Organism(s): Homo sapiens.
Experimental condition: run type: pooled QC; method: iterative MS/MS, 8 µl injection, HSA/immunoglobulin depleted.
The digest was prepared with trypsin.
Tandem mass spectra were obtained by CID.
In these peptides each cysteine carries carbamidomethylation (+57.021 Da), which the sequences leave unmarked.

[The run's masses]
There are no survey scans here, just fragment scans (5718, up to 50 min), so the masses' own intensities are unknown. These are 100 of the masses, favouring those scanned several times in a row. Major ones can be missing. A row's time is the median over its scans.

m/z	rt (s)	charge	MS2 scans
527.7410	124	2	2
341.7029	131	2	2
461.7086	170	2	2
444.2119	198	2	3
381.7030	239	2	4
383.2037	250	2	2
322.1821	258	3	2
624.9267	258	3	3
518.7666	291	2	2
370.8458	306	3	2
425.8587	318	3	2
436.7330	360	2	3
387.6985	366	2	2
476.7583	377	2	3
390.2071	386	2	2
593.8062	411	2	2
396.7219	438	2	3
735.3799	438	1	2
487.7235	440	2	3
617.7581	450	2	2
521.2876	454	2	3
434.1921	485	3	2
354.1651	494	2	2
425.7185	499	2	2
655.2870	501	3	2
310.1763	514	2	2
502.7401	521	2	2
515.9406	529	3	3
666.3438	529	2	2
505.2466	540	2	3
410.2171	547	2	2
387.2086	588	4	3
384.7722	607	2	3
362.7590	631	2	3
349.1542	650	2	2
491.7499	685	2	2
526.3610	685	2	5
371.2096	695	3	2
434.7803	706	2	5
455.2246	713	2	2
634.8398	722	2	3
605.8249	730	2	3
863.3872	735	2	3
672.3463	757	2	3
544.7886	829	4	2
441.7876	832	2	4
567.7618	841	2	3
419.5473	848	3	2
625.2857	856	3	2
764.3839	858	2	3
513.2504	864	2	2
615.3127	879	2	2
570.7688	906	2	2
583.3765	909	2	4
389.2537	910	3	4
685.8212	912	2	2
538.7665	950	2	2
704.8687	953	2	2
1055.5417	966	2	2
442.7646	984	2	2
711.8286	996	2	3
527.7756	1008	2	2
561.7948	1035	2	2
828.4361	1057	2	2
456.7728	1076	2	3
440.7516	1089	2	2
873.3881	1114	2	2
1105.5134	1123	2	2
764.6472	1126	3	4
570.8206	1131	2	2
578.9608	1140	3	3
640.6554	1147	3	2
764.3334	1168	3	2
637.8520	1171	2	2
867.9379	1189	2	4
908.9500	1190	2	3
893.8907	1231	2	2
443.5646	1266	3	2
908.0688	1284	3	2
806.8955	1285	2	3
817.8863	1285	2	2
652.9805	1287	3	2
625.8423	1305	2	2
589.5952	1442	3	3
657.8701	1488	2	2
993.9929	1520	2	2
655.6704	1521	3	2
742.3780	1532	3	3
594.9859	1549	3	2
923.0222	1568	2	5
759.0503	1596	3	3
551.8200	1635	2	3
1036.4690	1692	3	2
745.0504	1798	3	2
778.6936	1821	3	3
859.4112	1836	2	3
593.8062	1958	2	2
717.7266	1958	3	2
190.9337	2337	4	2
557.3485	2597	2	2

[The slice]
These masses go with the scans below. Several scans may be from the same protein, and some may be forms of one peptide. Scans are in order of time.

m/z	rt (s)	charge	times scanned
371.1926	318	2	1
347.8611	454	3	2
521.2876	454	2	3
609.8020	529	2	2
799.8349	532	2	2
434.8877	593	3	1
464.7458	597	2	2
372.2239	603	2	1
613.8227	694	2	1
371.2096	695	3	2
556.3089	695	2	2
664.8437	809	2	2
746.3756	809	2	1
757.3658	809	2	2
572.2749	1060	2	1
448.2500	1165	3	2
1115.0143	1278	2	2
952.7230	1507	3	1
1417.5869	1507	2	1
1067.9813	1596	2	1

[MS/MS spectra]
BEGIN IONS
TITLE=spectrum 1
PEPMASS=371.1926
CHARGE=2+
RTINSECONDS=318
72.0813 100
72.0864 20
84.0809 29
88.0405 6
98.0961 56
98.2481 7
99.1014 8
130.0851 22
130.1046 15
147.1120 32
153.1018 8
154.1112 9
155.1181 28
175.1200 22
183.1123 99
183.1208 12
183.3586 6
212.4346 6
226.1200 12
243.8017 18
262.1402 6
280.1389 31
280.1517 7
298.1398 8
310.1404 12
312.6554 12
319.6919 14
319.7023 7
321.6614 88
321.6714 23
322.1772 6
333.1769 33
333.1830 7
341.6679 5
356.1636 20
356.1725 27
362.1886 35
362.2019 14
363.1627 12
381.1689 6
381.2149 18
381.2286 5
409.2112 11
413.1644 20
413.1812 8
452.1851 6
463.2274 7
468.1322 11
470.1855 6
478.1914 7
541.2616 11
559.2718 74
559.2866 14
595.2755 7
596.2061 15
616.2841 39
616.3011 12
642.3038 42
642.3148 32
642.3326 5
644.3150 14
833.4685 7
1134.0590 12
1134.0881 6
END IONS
Match: [Delta:H(2)C(2)]-VGPEADK
P(correct): 0.65
Alternative assignments: other (confidence 0.35)
Ion assignments:
  72.0813 imm. V
  84.0809 imm. K-NH3
  88.0405 imm. D
  98.0961 a1
  130.0851 y1-NH3
  147.1120 y1
  155.1181 a2
  183.1123 b2
  262.1402 y2
  280.1389 y5^2
  298.1398 int. PEA
  333.1769 y3
  362.1886 p-H2O^2
  381.2149 a4
  409.2112 b4
  413.1644 int. PEAD
  541.2616 y5-H2O
  559.2718 y5
  595.2755 b6
  616.3011 y6

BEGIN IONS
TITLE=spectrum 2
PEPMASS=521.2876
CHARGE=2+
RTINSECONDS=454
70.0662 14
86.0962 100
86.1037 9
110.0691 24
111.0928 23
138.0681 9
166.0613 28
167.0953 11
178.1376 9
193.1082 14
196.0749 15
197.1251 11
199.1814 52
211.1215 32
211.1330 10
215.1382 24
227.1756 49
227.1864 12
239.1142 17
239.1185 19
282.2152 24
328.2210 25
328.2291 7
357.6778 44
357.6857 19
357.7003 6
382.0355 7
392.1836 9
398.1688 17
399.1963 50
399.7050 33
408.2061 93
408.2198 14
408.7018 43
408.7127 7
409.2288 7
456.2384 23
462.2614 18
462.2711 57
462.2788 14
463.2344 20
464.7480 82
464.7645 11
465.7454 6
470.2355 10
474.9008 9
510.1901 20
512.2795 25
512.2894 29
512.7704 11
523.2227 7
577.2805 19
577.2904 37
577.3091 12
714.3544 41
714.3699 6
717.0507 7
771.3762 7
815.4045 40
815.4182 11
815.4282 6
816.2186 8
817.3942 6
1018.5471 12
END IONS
Match: ILTHDSSIR
P(correct): 0.98
Ion assignments:
  86.0962 imm. L/I
  110.0691 imm. H
  199.1814 a2
  211.1215 int. TH-CO
  215.1382 int. LT
  227.1756 b2
  239.1142 int. TH
  328.2210 b3
  357.6778 y6^2
  399.1963 y7-H2O^2
  408.2061 y7^2
  456.2384 y8-NH3^2
  462.2711 y4
  464.7480 y8^2
  512.2795 p-H2O^2
  512.7704 p-NH3^2
  577.2904 y5
  714.3544 y6
  815.4045 y7

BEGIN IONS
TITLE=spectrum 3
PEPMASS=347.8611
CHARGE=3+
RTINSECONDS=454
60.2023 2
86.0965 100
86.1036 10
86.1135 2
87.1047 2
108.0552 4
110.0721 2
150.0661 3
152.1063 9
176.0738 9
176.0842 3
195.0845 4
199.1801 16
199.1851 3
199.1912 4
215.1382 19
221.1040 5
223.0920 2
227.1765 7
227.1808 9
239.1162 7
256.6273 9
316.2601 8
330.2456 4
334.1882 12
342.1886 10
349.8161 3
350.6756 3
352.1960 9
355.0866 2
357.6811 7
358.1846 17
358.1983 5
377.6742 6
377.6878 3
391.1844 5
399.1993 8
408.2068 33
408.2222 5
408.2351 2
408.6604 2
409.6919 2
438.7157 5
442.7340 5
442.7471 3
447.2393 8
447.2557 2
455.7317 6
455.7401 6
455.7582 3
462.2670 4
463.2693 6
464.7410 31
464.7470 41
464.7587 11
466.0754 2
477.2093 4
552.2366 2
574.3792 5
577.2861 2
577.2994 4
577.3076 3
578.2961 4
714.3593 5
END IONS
The same neutral mass as scan 2, in a different charge state and at about the same time. Shared peaks include scan 2's b2, y4, y5, y6, y6^2, y7^2 and y8^2.
Match: ILTHDSSIR
P(correct): 0.99
Ion assignments:
  86.0965 imm. L/I
  110.0721 imm. H
  199.1801 a2
  215.1382 int. LT
  221.1040 int. TH-H2O
  227.1765 b2
  239.1162 int. TH
  342.1886 p-NH3^3
  357.6811 y6^2
  377.6878 b7^2
  399.1993 y7-H2O^2
  408.2068 y7^2
  455.7401 y8-H2O^2
  462.2670 y4
  464.7470 y8^2
  577.2994 y5
  714.3593 y6

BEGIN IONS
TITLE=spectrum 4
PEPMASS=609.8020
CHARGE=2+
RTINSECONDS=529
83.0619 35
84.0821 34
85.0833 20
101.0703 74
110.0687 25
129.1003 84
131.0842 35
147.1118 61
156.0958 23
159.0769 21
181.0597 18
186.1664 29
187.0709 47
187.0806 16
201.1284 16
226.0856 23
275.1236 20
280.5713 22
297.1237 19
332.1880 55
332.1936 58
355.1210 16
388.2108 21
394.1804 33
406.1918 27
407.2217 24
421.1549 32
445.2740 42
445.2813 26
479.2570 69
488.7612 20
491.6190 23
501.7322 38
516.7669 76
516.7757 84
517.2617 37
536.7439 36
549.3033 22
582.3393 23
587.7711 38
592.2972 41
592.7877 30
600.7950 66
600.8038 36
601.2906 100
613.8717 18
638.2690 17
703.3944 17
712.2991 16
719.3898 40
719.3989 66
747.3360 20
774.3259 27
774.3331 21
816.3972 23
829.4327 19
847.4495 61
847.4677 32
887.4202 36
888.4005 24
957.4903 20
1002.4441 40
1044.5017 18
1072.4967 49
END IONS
Match: GEGQQHHLGGAK
P(correct): 0.99
Ion assignments:
  84.0821 imm. K-NH3
  101.0703 imm. Q
  110.0687 imm. H
  129.1003 y1-H2O
  147.1118 y1
  159.0769 a2
  187.0709 b2
  226.0856 b3-H2O
  332.1936 y4
  355.1210 b4-NH3
  388.2108 int. HHL
  394.1804 int. QQH
  445.2740 y5
  516.7669 y10^2
  536.7439 b11^2
  582.3393 y6
  600.7950 p-H2O^2
  601.2906 p-NH3^2
  719.3989 y7
  774.3259 b7
  847.4495 y8
  887.4202 b8
  1044.5017 a11
  1072.4967 b11

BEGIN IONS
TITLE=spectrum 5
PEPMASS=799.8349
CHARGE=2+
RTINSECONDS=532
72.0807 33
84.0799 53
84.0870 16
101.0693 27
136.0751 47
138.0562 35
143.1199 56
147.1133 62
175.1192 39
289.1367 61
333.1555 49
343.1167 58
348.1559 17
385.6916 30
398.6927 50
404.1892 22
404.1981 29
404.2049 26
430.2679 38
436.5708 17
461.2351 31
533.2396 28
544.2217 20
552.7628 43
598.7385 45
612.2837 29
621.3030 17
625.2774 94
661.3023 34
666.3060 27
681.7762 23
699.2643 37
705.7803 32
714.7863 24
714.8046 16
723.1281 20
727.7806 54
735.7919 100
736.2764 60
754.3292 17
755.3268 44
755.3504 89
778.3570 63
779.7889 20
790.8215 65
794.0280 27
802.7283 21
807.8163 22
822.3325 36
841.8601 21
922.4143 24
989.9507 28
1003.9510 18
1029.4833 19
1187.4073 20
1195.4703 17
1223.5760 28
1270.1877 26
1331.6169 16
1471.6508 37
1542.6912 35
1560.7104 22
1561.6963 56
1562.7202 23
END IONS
Match: VAQLEAQCQEPCK with a calcium ion in place of two protons (+37.947 Da); the site is not settled
P(correct): 0.50
Alternative assignments: other (confidence 0.50)
Ion assignments:
  72.0807 imm. V
  84.0799 imm. K-NH3
  143.1199 a2
  147.1133 y1
  404.1981 y3
  533.2396 y4
  661.3023 y5
  705.7803 y11-H2O^2
  714.7863 y11^2
  790.8215 p-H2O^2
  1187.4073 y9
  1195.4703 b10

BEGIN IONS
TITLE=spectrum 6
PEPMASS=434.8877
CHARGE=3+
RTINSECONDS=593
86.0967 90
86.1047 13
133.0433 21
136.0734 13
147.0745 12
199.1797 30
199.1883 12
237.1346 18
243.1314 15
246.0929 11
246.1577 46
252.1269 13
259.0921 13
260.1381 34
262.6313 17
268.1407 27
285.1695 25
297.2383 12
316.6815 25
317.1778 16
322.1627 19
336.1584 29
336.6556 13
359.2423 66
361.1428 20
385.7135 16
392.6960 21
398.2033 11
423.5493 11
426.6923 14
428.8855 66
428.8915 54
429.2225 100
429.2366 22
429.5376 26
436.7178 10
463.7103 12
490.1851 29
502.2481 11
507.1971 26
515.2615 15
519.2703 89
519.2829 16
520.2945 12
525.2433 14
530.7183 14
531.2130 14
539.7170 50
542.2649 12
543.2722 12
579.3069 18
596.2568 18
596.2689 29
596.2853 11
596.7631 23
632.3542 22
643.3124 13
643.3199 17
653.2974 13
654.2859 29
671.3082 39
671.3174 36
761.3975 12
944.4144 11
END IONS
Match: QRQEELCLAR
P(correct): 0.50
Alternative assignments: other (confidence 0.50)
Ion assignments:
  86.0967 imm. L/I
  133.0433 imm. C(cam)
  243.1314 int. EL
  246.1577 y2
  259.0921 int. EE
  260.1381 y4^2
  262.6313 b4-H2O^2
  268.1407 b2-NH3
  285.1695 b2
  316.6815 y5^2
  336.1584 b5^2
  359.2423 y3
  392.6960 b6^2
  428.8855 p-H2O^3
  429.2225 p-NH3^3
  436.7178 y7-H2O^2
  463.7103 b7-H2O^2
  502.2481 y4-NH3
  519.2703 y4
  525.2433 b4-NH3
  542.2649 b4
  632.3542 y5
  643.3124 a5
  653.2974 b5-H2O
  654.2859 b5-NH3
  671.3082 b5
  761.3975 y6
  944.4144 b7

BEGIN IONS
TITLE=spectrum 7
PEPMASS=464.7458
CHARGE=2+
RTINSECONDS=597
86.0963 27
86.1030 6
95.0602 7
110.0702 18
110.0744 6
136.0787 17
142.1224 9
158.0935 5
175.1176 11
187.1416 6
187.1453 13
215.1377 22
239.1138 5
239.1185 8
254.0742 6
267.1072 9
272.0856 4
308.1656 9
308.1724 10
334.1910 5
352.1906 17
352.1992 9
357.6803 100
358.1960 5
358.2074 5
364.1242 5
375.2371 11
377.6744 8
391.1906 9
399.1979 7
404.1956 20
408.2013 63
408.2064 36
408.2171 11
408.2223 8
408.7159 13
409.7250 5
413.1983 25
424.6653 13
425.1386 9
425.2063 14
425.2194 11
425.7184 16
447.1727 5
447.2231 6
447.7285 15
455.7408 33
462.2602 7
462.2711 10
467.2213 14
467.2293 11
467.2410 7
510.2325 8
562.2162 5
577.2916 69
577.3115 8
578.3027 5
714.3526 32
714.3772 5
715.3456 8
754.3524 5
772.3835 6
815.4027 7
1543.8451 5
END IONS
Compared with scan 2, this peptide measures about 113.08 Da lighter. Recurring here: that scan's y4, y5, y6, y6^2, y7 and y7^2. Shifted by that mass: scan 2's b3 to 215.1377 (b2 here).
Match: LTHDSSIR
P(correct): 0.99
Ion assignments:
  86.0963 imm. L/I
  110.0702 imm. H
  158.0935 y1-NH3
  175.1176 y1
  187.1453 a2
  215.1377 b2
  239.1138 int. TH
  334.1910 b3-H2O
  352.1992 b3
  357.6803 y6^2
  358.2074 y3-NH3
  375.2371 y3
  399.1979 y7-H2O^2
  408.2064 y7^2
  455.7408 p-H2O^2
  462.2711 y4
  467.2213 b4
  577.2916 y5
  714.3526 y6
  815.4027 y7

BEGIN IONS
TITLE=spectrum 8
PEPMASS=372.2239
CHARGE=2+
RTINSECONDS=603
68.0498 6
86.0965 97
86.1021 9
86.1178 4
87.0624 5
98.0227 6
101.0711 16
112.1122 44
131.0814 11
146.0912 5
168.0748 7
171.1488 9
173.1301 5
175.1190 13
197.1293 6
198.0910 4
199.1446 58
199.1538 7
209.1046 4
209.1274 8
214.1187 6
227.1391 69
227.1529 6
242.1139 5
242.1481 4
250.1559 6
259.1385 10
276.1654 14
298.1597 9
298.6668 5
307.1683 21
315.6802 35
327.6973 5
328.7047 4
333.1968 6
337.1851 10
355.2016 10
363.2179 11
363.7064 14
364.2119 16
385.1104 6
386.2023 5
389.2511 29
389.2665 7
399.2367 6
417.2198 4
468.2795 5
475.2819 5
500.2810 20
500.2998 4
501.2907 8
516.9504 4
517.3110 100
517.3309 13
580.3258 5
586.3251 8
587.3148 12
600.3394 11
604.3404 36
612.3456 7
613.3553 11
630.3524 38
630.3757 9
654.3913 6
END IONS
Match: unidentified

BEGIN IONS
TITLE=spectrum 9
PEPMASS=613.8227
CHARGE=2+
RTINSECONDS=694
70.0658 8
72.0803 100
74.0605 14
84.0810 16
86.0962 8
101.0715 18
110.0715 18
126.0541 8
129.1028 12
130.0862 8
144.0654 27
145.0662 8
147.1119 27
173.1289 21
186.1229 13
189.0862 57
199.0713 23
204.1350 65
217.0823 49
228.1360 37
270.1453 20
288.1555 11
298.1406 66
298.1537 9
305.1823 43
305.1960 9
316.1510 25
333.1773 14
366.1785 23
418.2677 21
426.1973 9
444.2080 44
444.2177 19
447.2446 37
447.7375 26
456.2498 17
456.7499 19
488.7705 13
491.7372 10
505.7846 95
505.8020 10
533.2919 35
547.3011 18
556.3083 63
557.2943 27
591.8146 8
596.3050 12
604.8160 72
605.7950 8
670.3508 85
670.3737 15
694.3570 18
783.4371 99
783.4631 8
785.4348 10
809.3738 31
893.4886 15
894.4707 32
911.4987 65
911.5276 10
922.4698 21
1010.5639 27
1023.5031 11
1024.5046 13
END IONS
Match: DTVQIHDITGK
P(correct): 0.99
Ion assignments:
  72.0803 imm. V
  74.0605 imm. T
  84.0810 imm. K-NH3
  86.0962 imm. L/I
  101.0715 imm. Q
  110.0715 imm. H
  129.1028 y1-H2O
  130.0862 y1-NH3
  147.1119 y1
  186.1229 y2-H2O
  189.0862 a2
  199.0713 b2-H2O
  204.1350 y2
  217.0823 b2
  228.1360 int. VQ
  288.1555 a3
  298.1406 b3-H2O
  305.1823 y3
  316.1510 b3
  366.1785 int. IHD
  418.2677 y4
  426.1973 b4-H2O
  444.2080 b4
  447.2446 y8-H2O^2
  447.7375 y8-NH3^2
  456.2498 y8^2
  456.7499 y8^2 M+1
  505.7846 y9^2
  533.2919 y5
  547.3011 y10-H2O^2
  556.3083 y10^2
  557.2943 b5
  604.8160 p-H2O^2
  670.3508 y6
  694.3570 b6
  783.4371 y7
  809.3738 b7
  893.4886 y8-H2O
  894.4707 y8-NH3
  911.4987 y8
  922.4698 b8
  1010.5639 y9
  1023.5031 b9
  1024.5046 b9 M+1

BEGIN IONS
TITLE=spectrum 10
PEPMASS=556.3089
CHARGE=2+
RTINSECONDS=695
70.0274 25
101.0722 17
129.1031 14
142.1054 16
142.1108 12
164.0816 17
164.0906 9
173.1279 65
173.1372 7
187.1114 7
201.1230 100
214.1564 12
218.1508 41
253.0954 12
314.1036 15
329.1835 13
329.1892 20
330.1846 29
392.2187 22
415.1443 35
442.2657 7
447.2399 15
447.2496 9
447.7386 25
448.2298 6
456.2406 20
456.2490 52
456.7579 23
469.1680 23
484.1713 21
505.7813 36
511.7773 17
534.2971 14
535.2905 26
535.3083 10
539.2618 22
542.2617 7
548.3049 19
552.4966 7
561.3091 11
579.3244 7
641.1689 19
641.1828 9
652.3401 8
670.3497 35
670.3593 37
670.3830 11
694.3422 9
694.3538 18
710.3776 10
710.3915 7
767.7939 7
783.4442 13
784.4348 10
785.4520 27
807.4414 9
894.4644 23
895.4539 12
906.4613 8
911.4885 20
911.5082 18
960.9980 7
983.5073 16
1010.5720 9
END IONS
Compared with scan 9, the neutral mass is about 115.03 Da lighter. The peaks in common include that scan's y6, y7, y8, y8^2, y9 and y9^2. Moved by the same mass: scan 9's b3 to 201.1230 (b2 here), b4 to 329.1835 (b3 here), b5 to 442.2657 (b4 here), b6 to 579.3244 (b5 here), b7 to 694.3538 (b6 here).
Match: TVQIHDITGK
P(correct): 0.99
Ion assignments:
  101.0722 imm. Q
  129.1031 y1-H2O
  173.1279 a2
  187.1114 y2-NH3
  201.1230 b2
  329.1835 b3
  392.2187 y7^2
  442.2657 b4
  447.2496 y8-H2O^2
  447.7386 y8-NH3^2
  456.2490 y8^2
  505.7813 y9^2
  561.3091 b5-H2O
  579.3244 b5
  652.3401 y6-H2O
  670.3497 y6
  694.3538 b6
  783.4442 y7
  807.4414 b7
  894.4644 y8-NH3
  911.4885 y8
  1010.5720 y9

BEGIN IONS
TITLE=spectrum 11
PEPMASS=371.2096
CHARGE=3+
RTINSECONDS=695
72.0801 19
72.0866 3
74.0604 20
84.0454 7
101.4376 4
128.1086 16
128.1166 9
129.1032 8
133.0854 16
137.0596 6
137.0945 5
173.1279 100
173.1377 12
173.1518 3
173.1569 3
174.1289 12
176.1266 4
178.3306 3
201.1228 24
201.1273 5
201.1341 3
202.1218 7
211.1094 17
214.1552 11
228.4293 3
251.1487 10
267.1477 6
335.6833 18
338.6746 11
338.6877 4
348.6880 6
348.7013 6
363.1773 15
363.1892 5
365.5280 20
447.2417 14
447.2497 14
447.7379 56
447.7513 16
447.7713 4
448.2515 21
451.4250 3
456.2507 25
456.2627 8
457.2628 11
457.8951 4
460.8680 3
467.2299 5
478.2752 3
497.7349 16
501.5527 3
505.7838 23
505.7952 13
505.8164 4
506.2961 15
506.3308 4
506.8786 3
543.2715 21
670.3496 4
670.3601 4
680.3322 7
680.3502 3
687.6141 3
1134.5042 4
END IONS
The same neutral mass as scan 10, in a different charge state and at about the same time. Shared peaks include scan 10's b2, y6, y8^2 and y9^2.
Match: TVQIHDITGK
P(correct): 0.65
Alternative assignments: TVQKYPTFK (confidence 0.05); other (confidence 0.30)
The fragments do not clearly separate these candidates.
Ion assignments (top candidate):
  72.0801 imm. V
  74.0604 y1^2
  84.0454 imm. Q-NH3
  129.1032 y1-H2O
  173.1279 a2
  201.1228 b2
  251.1487 int. IH
  267.1477 y5^2
  335.6833 y6^2
  338.6746 b6-H2O^2
  365.5280 p-NH3^3
  447.2417 y8-H2O^2
  447.7379 y8-NH3^2
  456.2507 y8^2
  478.2752 int. VQIH
  505.7838 y9^2
  670.3496 y6

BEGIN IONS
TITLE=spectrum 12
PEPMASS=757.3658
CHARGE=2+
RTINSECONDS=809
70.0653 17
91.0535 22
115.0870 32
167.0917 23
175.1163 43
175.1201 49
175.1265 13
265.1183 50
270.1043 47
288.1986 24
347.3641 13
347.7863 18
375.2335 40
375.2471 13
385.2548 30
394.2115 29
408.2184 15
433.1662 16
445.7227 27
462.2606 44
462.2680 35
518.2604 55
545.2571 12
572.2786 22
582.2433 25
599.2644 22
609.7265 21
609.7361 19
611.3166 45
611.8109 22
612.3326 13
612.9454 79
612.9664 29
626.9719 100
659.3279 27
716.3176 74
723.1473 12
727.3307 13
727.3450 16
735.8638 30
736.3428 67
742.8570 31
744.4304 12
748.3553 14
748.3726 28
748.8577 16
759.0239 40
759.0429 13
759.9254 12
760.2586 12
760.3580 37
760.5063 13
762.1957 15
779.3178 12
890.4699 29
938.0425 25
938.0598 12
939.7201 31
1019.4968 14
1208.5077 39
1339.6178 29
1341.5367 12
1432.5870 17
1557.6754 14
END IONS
Relative to scan 7, the neutral mass is about 585.24 Da heavier. The peaks in common include that scan's y1, y3 and y4.
Match: YEASILTHDSSIR with a sodium ion in place of a proton (+21.982 Da) (unlocalised)
P(correct): 0.90
Ion assignments:
  175.1201 y1
  265.1183 a2
  288.1986 y2
  375.2335 y3
  433.1662 b4-H2O
  462.2680 y4
  582.2433 y5-NH3
  599.2644 y5
  611.3166 y11^2
  659.3279 b6-H2O
  736.3428 y6
  748.3553 p-H2O^2
  748.8577 p-NH3^2
  1208.5077 b11-H2O
  1339.6178 b12

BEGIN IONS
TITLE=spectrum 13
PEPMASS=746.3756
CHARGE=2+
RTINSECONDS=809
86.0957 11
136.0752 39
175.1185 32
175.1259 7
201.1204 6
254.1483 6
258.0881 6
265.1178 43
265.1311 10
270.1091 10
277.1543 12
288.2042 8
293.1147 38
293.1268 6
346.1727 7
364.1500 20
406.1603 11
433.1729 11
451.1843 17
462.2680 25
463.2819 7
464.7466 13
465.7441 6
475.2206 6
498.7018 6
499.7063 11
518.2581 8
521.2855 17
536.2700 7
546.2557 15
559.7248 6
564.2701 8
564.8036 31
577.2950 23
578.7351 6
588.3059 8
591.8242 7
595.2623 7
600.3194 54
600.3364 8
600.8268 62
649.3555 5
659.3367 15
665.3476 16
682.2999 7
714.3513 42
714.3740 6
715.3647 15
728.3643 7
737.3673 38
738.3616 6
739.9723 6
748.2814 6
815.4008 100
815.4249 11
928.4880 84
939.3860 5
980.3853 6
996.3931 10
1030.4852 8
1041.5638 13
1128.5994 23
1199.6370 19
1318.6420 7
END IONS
Against scan 12, this peptide measures about 21.98 Da lighter. Recurring here: that scan's y1, y2 and y4. Moved by the same mass, divided by the ion's charge: scan 12's y5 to 577.2950, y6 to 714.3513, y11^2 to 600.3194.
Match: YEASILTHDSSIR
P(correct): 0.99
Ion assignments:
  86.0957 imm. L/I
  136.0752 imm. Y
  175.1185 y1
  265.1178 a2
  288.2042 y2
  293.1147 b2
  364.1500 b3
  433.1729 b4-H2O
  451.1843 b4
  462.2680 y4
  464.7466 y8^2
  521.2855 y9^2
  536.2700 a5
  546.2557 b5-H2O
  564.2701 b5
  564.8036 y10^2
  577.2950 y5
  600.3194 y11^2
  600.8268 y11^2 M+1
  659.3367 b6-H2O
  714.3513 y6
  737.3673 p-H2O^2
  815.4008 y7
  928.4880 y8
  1030.4852 b9
  1041.5638 y9
  1128.5994 y10
  1199.6370 y11

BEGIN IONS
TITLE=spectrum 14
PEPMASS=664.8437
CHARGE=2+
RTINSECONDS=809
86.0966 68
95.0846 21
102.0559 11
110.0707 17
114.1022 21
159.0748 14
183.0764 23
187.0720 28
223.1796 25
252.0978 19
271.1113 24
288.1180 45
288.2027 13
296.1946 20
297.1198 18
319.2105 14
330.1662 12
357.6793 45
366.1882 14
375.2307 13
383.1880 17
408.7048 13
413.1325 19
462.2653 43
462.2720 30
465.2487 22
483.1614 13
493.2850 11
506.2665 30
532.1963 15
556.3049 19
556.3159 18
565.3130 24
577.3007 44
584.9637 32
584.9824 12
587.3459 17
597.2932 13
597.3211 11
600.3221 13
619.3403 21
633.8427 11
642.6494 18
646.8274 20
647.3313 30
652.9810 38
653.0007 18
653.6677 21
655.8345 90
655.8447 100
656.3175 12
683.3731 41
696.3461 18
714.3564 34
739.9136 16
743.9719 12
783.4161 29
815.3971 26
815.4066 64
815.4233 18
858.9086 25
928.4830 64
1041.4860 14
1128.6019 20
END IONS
Compared with scan 13, the neutral mass is about 163.06 Da lighter. Shared peaks include that scan's y2, y4, y5, y6, y7, y8, y10 and y11^2. Moved by the same mass: that scan's b4 to 288.1180 (b3 here).
Match: EASILTHDSSIR
P(correct): 0.99
Ion assignments:
  86.0966 imm. L/I
  102.0559 a1
  110.0707 imm. H
  183.0764 b2-H2O
  288.1180 b3
  288.2027 y2
  357.6793 y6^2
  375.2307 y3
  383.1880 b4-H2O
  462.2653 y4
  577.3007 y5
  597.3211 b6-H2O
  600.3221 y11^2
  655.8345 p-H2O^2
  696.3461 y6-H2O
  714.3564 y6
  815.3971 y7
  928.4830 y8
  1041.4860 b10
  1128.6019 y10

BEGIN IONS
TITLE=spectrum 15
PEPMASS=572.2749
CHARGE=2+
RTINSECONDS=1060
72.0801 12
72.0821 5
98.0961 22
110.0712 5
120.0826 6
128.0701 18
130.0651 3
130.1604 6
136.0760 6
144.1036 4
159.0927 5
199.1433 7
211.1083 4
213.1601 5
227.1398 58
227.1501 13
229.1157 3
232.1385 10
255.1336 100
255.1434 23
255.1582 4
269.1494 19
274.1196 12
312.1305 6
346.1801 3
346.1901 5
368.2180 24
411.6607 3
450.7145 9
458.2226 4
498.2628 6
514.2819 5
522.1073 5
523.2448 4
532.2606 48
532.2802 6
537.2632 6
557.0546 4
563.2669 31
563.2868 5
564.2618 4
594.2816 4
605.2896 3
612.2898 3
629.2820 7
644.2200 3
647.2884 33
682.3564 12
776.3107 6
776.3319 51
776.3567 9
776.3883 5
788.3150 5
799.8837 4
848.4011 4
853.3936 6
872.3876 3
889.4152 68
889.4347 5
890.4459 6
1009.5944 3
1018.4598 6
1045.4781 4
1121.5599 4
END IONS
Match: [Delta:H(2)C(2)]-VELEDWNGR
P(correct): 0.85
Alternative assignments: other (confidence 0.15)
Ion assignments:
  72.0801 imm. V
  98.0961 a1
  159.0927 imm. W
  227.1398 a2
  232.1385 y2
  255.1336 b2
  346.1801 y3
  368.2180 b3
  532.2606 y4
  563.2669 p-H2O^2
  594.2816 b5-H2O
  612.2898 b5
  629.2820 y5-H2O
  647.2884 y5
  776.3319 y6
  872.3876 y7-NH3
  889.4152 y7
  1018.4598 y8

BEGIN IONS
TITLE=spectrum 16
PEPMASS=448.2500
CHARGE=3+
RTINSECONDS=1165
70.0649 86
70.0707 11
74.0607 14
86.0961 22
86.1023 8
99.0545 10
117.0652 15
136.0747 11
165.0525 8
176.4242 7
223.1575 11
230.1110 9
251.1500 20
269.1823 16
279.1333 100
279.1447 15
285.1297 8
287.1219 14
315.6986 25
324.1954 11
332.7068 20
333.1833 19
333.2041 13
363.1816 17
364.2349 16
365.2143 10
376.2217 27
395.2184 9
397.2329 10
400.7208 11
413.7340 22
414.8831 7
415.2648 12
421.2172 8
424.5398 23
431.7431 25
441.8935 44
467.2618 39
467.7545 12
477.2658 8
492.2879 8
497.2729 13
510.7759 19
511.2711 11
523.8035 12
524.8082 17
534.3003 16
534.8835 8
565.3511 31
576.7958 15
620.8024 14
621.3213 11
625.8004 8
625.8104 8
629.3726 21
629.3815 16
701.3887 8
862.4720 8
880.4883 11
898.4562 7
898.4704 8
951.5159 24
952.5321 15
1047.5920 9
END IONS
Match: IHLISTQSAIPY
P(correct): 0.99
Ion assignments:
  70.0649 imm. P
  74.0607 imm. T
  86.0961 imm. L/I
  136.0747 imm. Y
  223.1575 a2
  251.1500 b2
  279.1333 y2
  324.1954 b6-H2O^2
  333.2041 b6^2
  364.2349 b3
  397.2329 b7^2
  431.7431 b8-H2O^2
  467.2618 b9-H2O^2
  467.7545 b9-NH3^2
  523.8035 b10-H2O^2
  862.4720 b8-H2O
  880.4883 b8
  951.5159 b9
  1047.5920 b10-NH3

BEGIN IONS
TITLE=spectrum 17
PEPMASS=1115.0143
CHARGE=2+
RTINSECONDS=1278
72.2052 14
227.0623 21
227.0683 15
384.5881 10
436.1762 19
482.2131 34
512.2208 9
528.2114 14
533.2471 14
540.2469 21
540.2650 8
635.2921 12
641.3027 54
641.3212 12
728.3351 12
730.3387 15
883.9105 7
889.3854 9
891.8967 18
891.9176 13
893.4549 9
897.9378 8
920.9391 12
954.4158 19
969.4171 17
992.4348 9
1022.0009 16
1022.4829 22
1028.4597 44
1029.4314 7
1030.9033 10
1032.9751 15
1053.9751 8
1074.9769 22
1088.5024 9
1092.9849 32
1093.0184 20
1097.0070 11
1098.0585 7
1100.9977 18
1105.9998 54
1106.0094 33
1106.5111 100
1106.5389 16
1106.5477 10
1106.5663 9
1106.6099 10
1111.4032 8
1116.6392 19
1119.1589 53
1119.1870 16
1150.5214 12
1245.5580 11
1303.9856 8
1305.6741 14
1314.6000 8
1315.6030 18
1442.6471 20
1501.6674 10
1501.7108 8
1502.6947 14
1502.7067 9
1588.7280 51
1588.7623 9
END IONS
Match: EGFGHLSPTGTTEFWLGNEK, carrying a sodium ion in place of a proton (+21.982 Da) at an undetermined site
P(correct): 0.35
Alternative assignments: other (confidence 0.65)
Ion assignments:
  528.2114 b5
  641.3027 b6
  728.3351 b7
  891.9176 b16^2
  893.4549 y7
  1022.0009 y18^2
  1032.9751 b19-H2O^2
  1106.0094 p-H2O^2
  1106.5111 p-NH3^2
  1501.7108 y13
  1502.7067 y13 M+1
  1588.7280 y14

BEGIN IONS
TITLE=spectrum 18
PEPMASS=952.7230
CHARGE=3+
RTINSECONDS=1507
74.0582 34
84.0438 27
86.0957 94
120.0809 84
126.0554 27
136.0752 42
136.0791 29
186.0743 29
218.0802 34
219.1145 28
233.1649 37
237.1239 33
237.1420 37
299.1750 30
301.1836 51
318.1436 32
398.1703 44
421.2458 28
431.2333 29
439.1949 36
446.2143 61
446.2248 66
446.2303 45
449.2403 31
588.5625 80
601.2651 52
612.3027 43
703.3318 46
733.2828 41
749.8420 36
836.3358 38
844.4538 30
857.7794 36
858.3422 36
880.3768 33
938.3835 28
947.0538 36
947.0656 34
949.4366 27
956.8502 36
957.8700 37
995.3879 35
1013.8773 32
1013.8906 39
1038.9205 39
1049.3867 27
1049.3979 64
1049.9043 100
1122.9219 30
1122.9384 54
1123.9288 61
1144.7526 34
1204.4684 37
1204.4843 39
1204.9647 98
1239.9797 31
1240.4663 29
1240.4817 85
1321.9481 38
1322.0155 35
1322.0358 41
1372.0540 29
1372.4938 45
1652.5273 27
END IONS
Match: LTYAYFAGGDAGDAFDGFDFGDDPSDK with a sodium ion in place of a proton (+21.982 Da) (unlocalised)
P(correct): 0.40
Alternative assignments: other (confidence 0.60)
Ion assignments:
  86.0957 imm. L/I
  120.0809 imm. F
  136.0752 imm. Y
  398.1703 int. YAY
  421.2458 a4
  431.2333 b4-H2O
  439.1949 int. YFAG
  446.2248 y4
  449.2403 b4
  612.3027 b5
  880.3768 y8
  947.0538 p-NH3^3
  956.8502 y18^2
  995.3879 y9
  1013.8773 y20^2
  1049.3979 y21^2
  1049.9043 y21^2 M+1
  1122.9384 y22^2
  1204.4684 y23^2
  1204.9647 y23^2 M+1
  1239.9797 y24^2
  1240.4817 y24^2 M+1
  1372.0540 y26^2

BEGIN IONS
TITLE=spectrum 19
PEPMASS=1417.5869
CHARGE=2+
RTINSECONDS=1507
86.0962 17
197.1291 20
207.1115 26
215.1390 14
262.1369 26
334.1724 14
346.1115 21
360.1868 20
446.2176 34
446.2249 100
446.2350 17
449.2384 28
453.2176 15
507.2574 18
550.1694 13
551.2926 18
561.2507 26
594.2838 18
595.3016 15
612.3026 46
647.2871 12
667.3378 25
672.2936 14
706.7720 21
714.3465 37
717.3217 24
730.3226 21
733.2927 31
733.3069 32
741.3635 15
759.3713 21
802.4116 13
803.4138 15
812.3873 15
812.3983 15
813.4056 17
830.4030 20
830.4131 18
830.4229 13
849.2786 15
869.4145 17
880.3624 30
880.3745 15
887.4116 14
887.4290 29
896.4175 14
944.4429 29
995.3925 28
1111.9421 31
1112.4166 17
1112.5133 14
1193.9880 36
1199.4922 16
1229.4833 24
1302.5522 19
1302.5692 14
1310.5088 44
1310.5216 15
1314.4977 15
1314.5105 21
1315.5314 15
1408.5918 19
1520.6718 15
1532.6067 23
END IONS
Match: LTYAYFAGGDAGDAFDGFDFGDDPSDK
P(correct): 0.99
Ion assignments:
  86.0962 imm. L/I
  197.1291 b2-H2O
  215.1390 b2
  262.1369 y2
  360.1868 b3-H2O
  446.2249 y4
  449.2384 b4
  561.2507 y5
  612.3026 b5
  733.3069 y7
  741.3635 b6-H2O
  759.3713 b6
  802.4116 a7
  812.3983 b7-H2O
  830.4131 b7
  869.4145 b8-H2O
  880.3624 y8
  887.4290 b8
  944.4429 b9
  995.3925 y9
  1111.9421 y22^2
  1112.5133 b11-H2O
  1199.4922 y11
  1302.5692 b13
  1310.5216 y25^2
  1314.5105 y12
  1408.5918 p-H2O^2
  1520.6718 b15
  1532.6067 y14

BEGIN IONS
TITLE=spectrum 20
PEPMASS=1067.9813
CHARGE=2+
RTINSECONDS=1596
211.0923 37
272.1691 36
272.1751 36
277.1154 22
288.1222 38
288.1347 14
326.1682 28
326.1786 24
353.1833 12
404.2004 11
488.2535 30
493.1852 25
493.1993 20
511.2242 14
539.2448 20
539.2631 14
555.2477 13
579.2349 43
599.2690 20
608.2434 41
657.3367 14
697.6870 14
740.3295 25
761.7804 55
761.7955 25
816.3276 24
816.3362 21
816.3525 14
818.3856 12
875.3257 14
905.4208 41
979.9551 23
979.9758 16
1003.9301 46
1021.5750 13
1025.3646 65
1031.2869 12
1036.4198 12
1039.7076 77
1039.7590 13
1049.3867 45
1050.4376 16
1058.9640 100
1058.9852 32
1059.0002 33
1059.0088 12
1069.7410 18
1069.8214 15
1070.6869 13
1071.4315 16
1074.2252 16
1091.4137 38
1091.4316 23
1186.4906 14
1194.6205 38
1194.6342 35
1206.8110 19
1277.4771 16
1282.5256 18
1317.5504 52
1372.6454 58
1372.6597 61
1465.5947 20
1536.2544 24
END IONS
Match: unknown

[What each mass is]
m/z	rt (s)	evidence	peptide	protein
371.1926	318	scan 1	[Delta:H(2)C(2)]-VGPEADK (uncertain)	FGG, if the peptide is right
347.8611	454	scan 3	ILTHDSSIR	FGG
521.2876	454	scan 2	ILTHDSSIR	FGG
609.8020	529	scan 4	GEGQQHHLGGAK	FGG
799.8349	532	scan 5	VAQLEAQCQEPCK, carrying a calcium ion in place of two protons (+37.947 Da) at an undetermined site (uncertain)	FGG, if the peptide is right
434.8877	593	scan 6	QRQEELCLAR (only a guess)	RBP4, if the peptide is right
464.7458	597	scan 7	LTHDSSIR	FGG
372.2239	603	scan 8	not assigned	-
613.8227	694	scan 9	DTVQIHDITGK	FGG
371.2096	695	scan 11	TVQIHDITGK (uncertain)	FGG, if the peptide is right
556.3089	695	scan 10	TVQIHDITGK	FGG
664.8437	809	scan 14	EASILTHDSSIR	FGG
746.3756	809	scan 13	YEASILTHDSSIR	FGG
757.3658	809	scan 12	YEASILTHDSSIR + a sodium ion in place of a proton (+21.982 Da) (site open)	FGG
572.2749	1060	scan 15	[Delta:H(2)C(2)]-VELEDWNGR	FGG
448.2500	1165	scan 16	IHLISTQSAIPY	FGG
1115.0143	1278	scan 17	EGFGHLSPTGTTEFWLGNEK + a sodium ion in place of a proton (+21.982 Da) (site open) (only a guess)	FGG, if the peptide is right
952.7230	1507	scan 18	LTYAYFAGGDAGDAFDGFDFGDDPSDK with a sodium ion in place of a proton (+21.982 Da); the site is not settled (only a guess)	FGG, if the peptide is right
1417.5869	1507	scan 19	LTYAYFAGGDAGDAFDGFDFGDDPSDK	FGG
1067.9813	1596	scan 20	not assigned	-

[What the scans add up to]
- Scans 2, 3, 4, 7, 9, 10, 12, 13, 14, 15, 16 and 19: 10 peptides of Fibrinogen gamma chain (FGG, P02679). These scans cover residues 122-134, 167-177, 259-270, 274-282, 302-328 and 421-432 of its 453 residues. Scans 1, 5, 11, 17 and 18 may belong here too.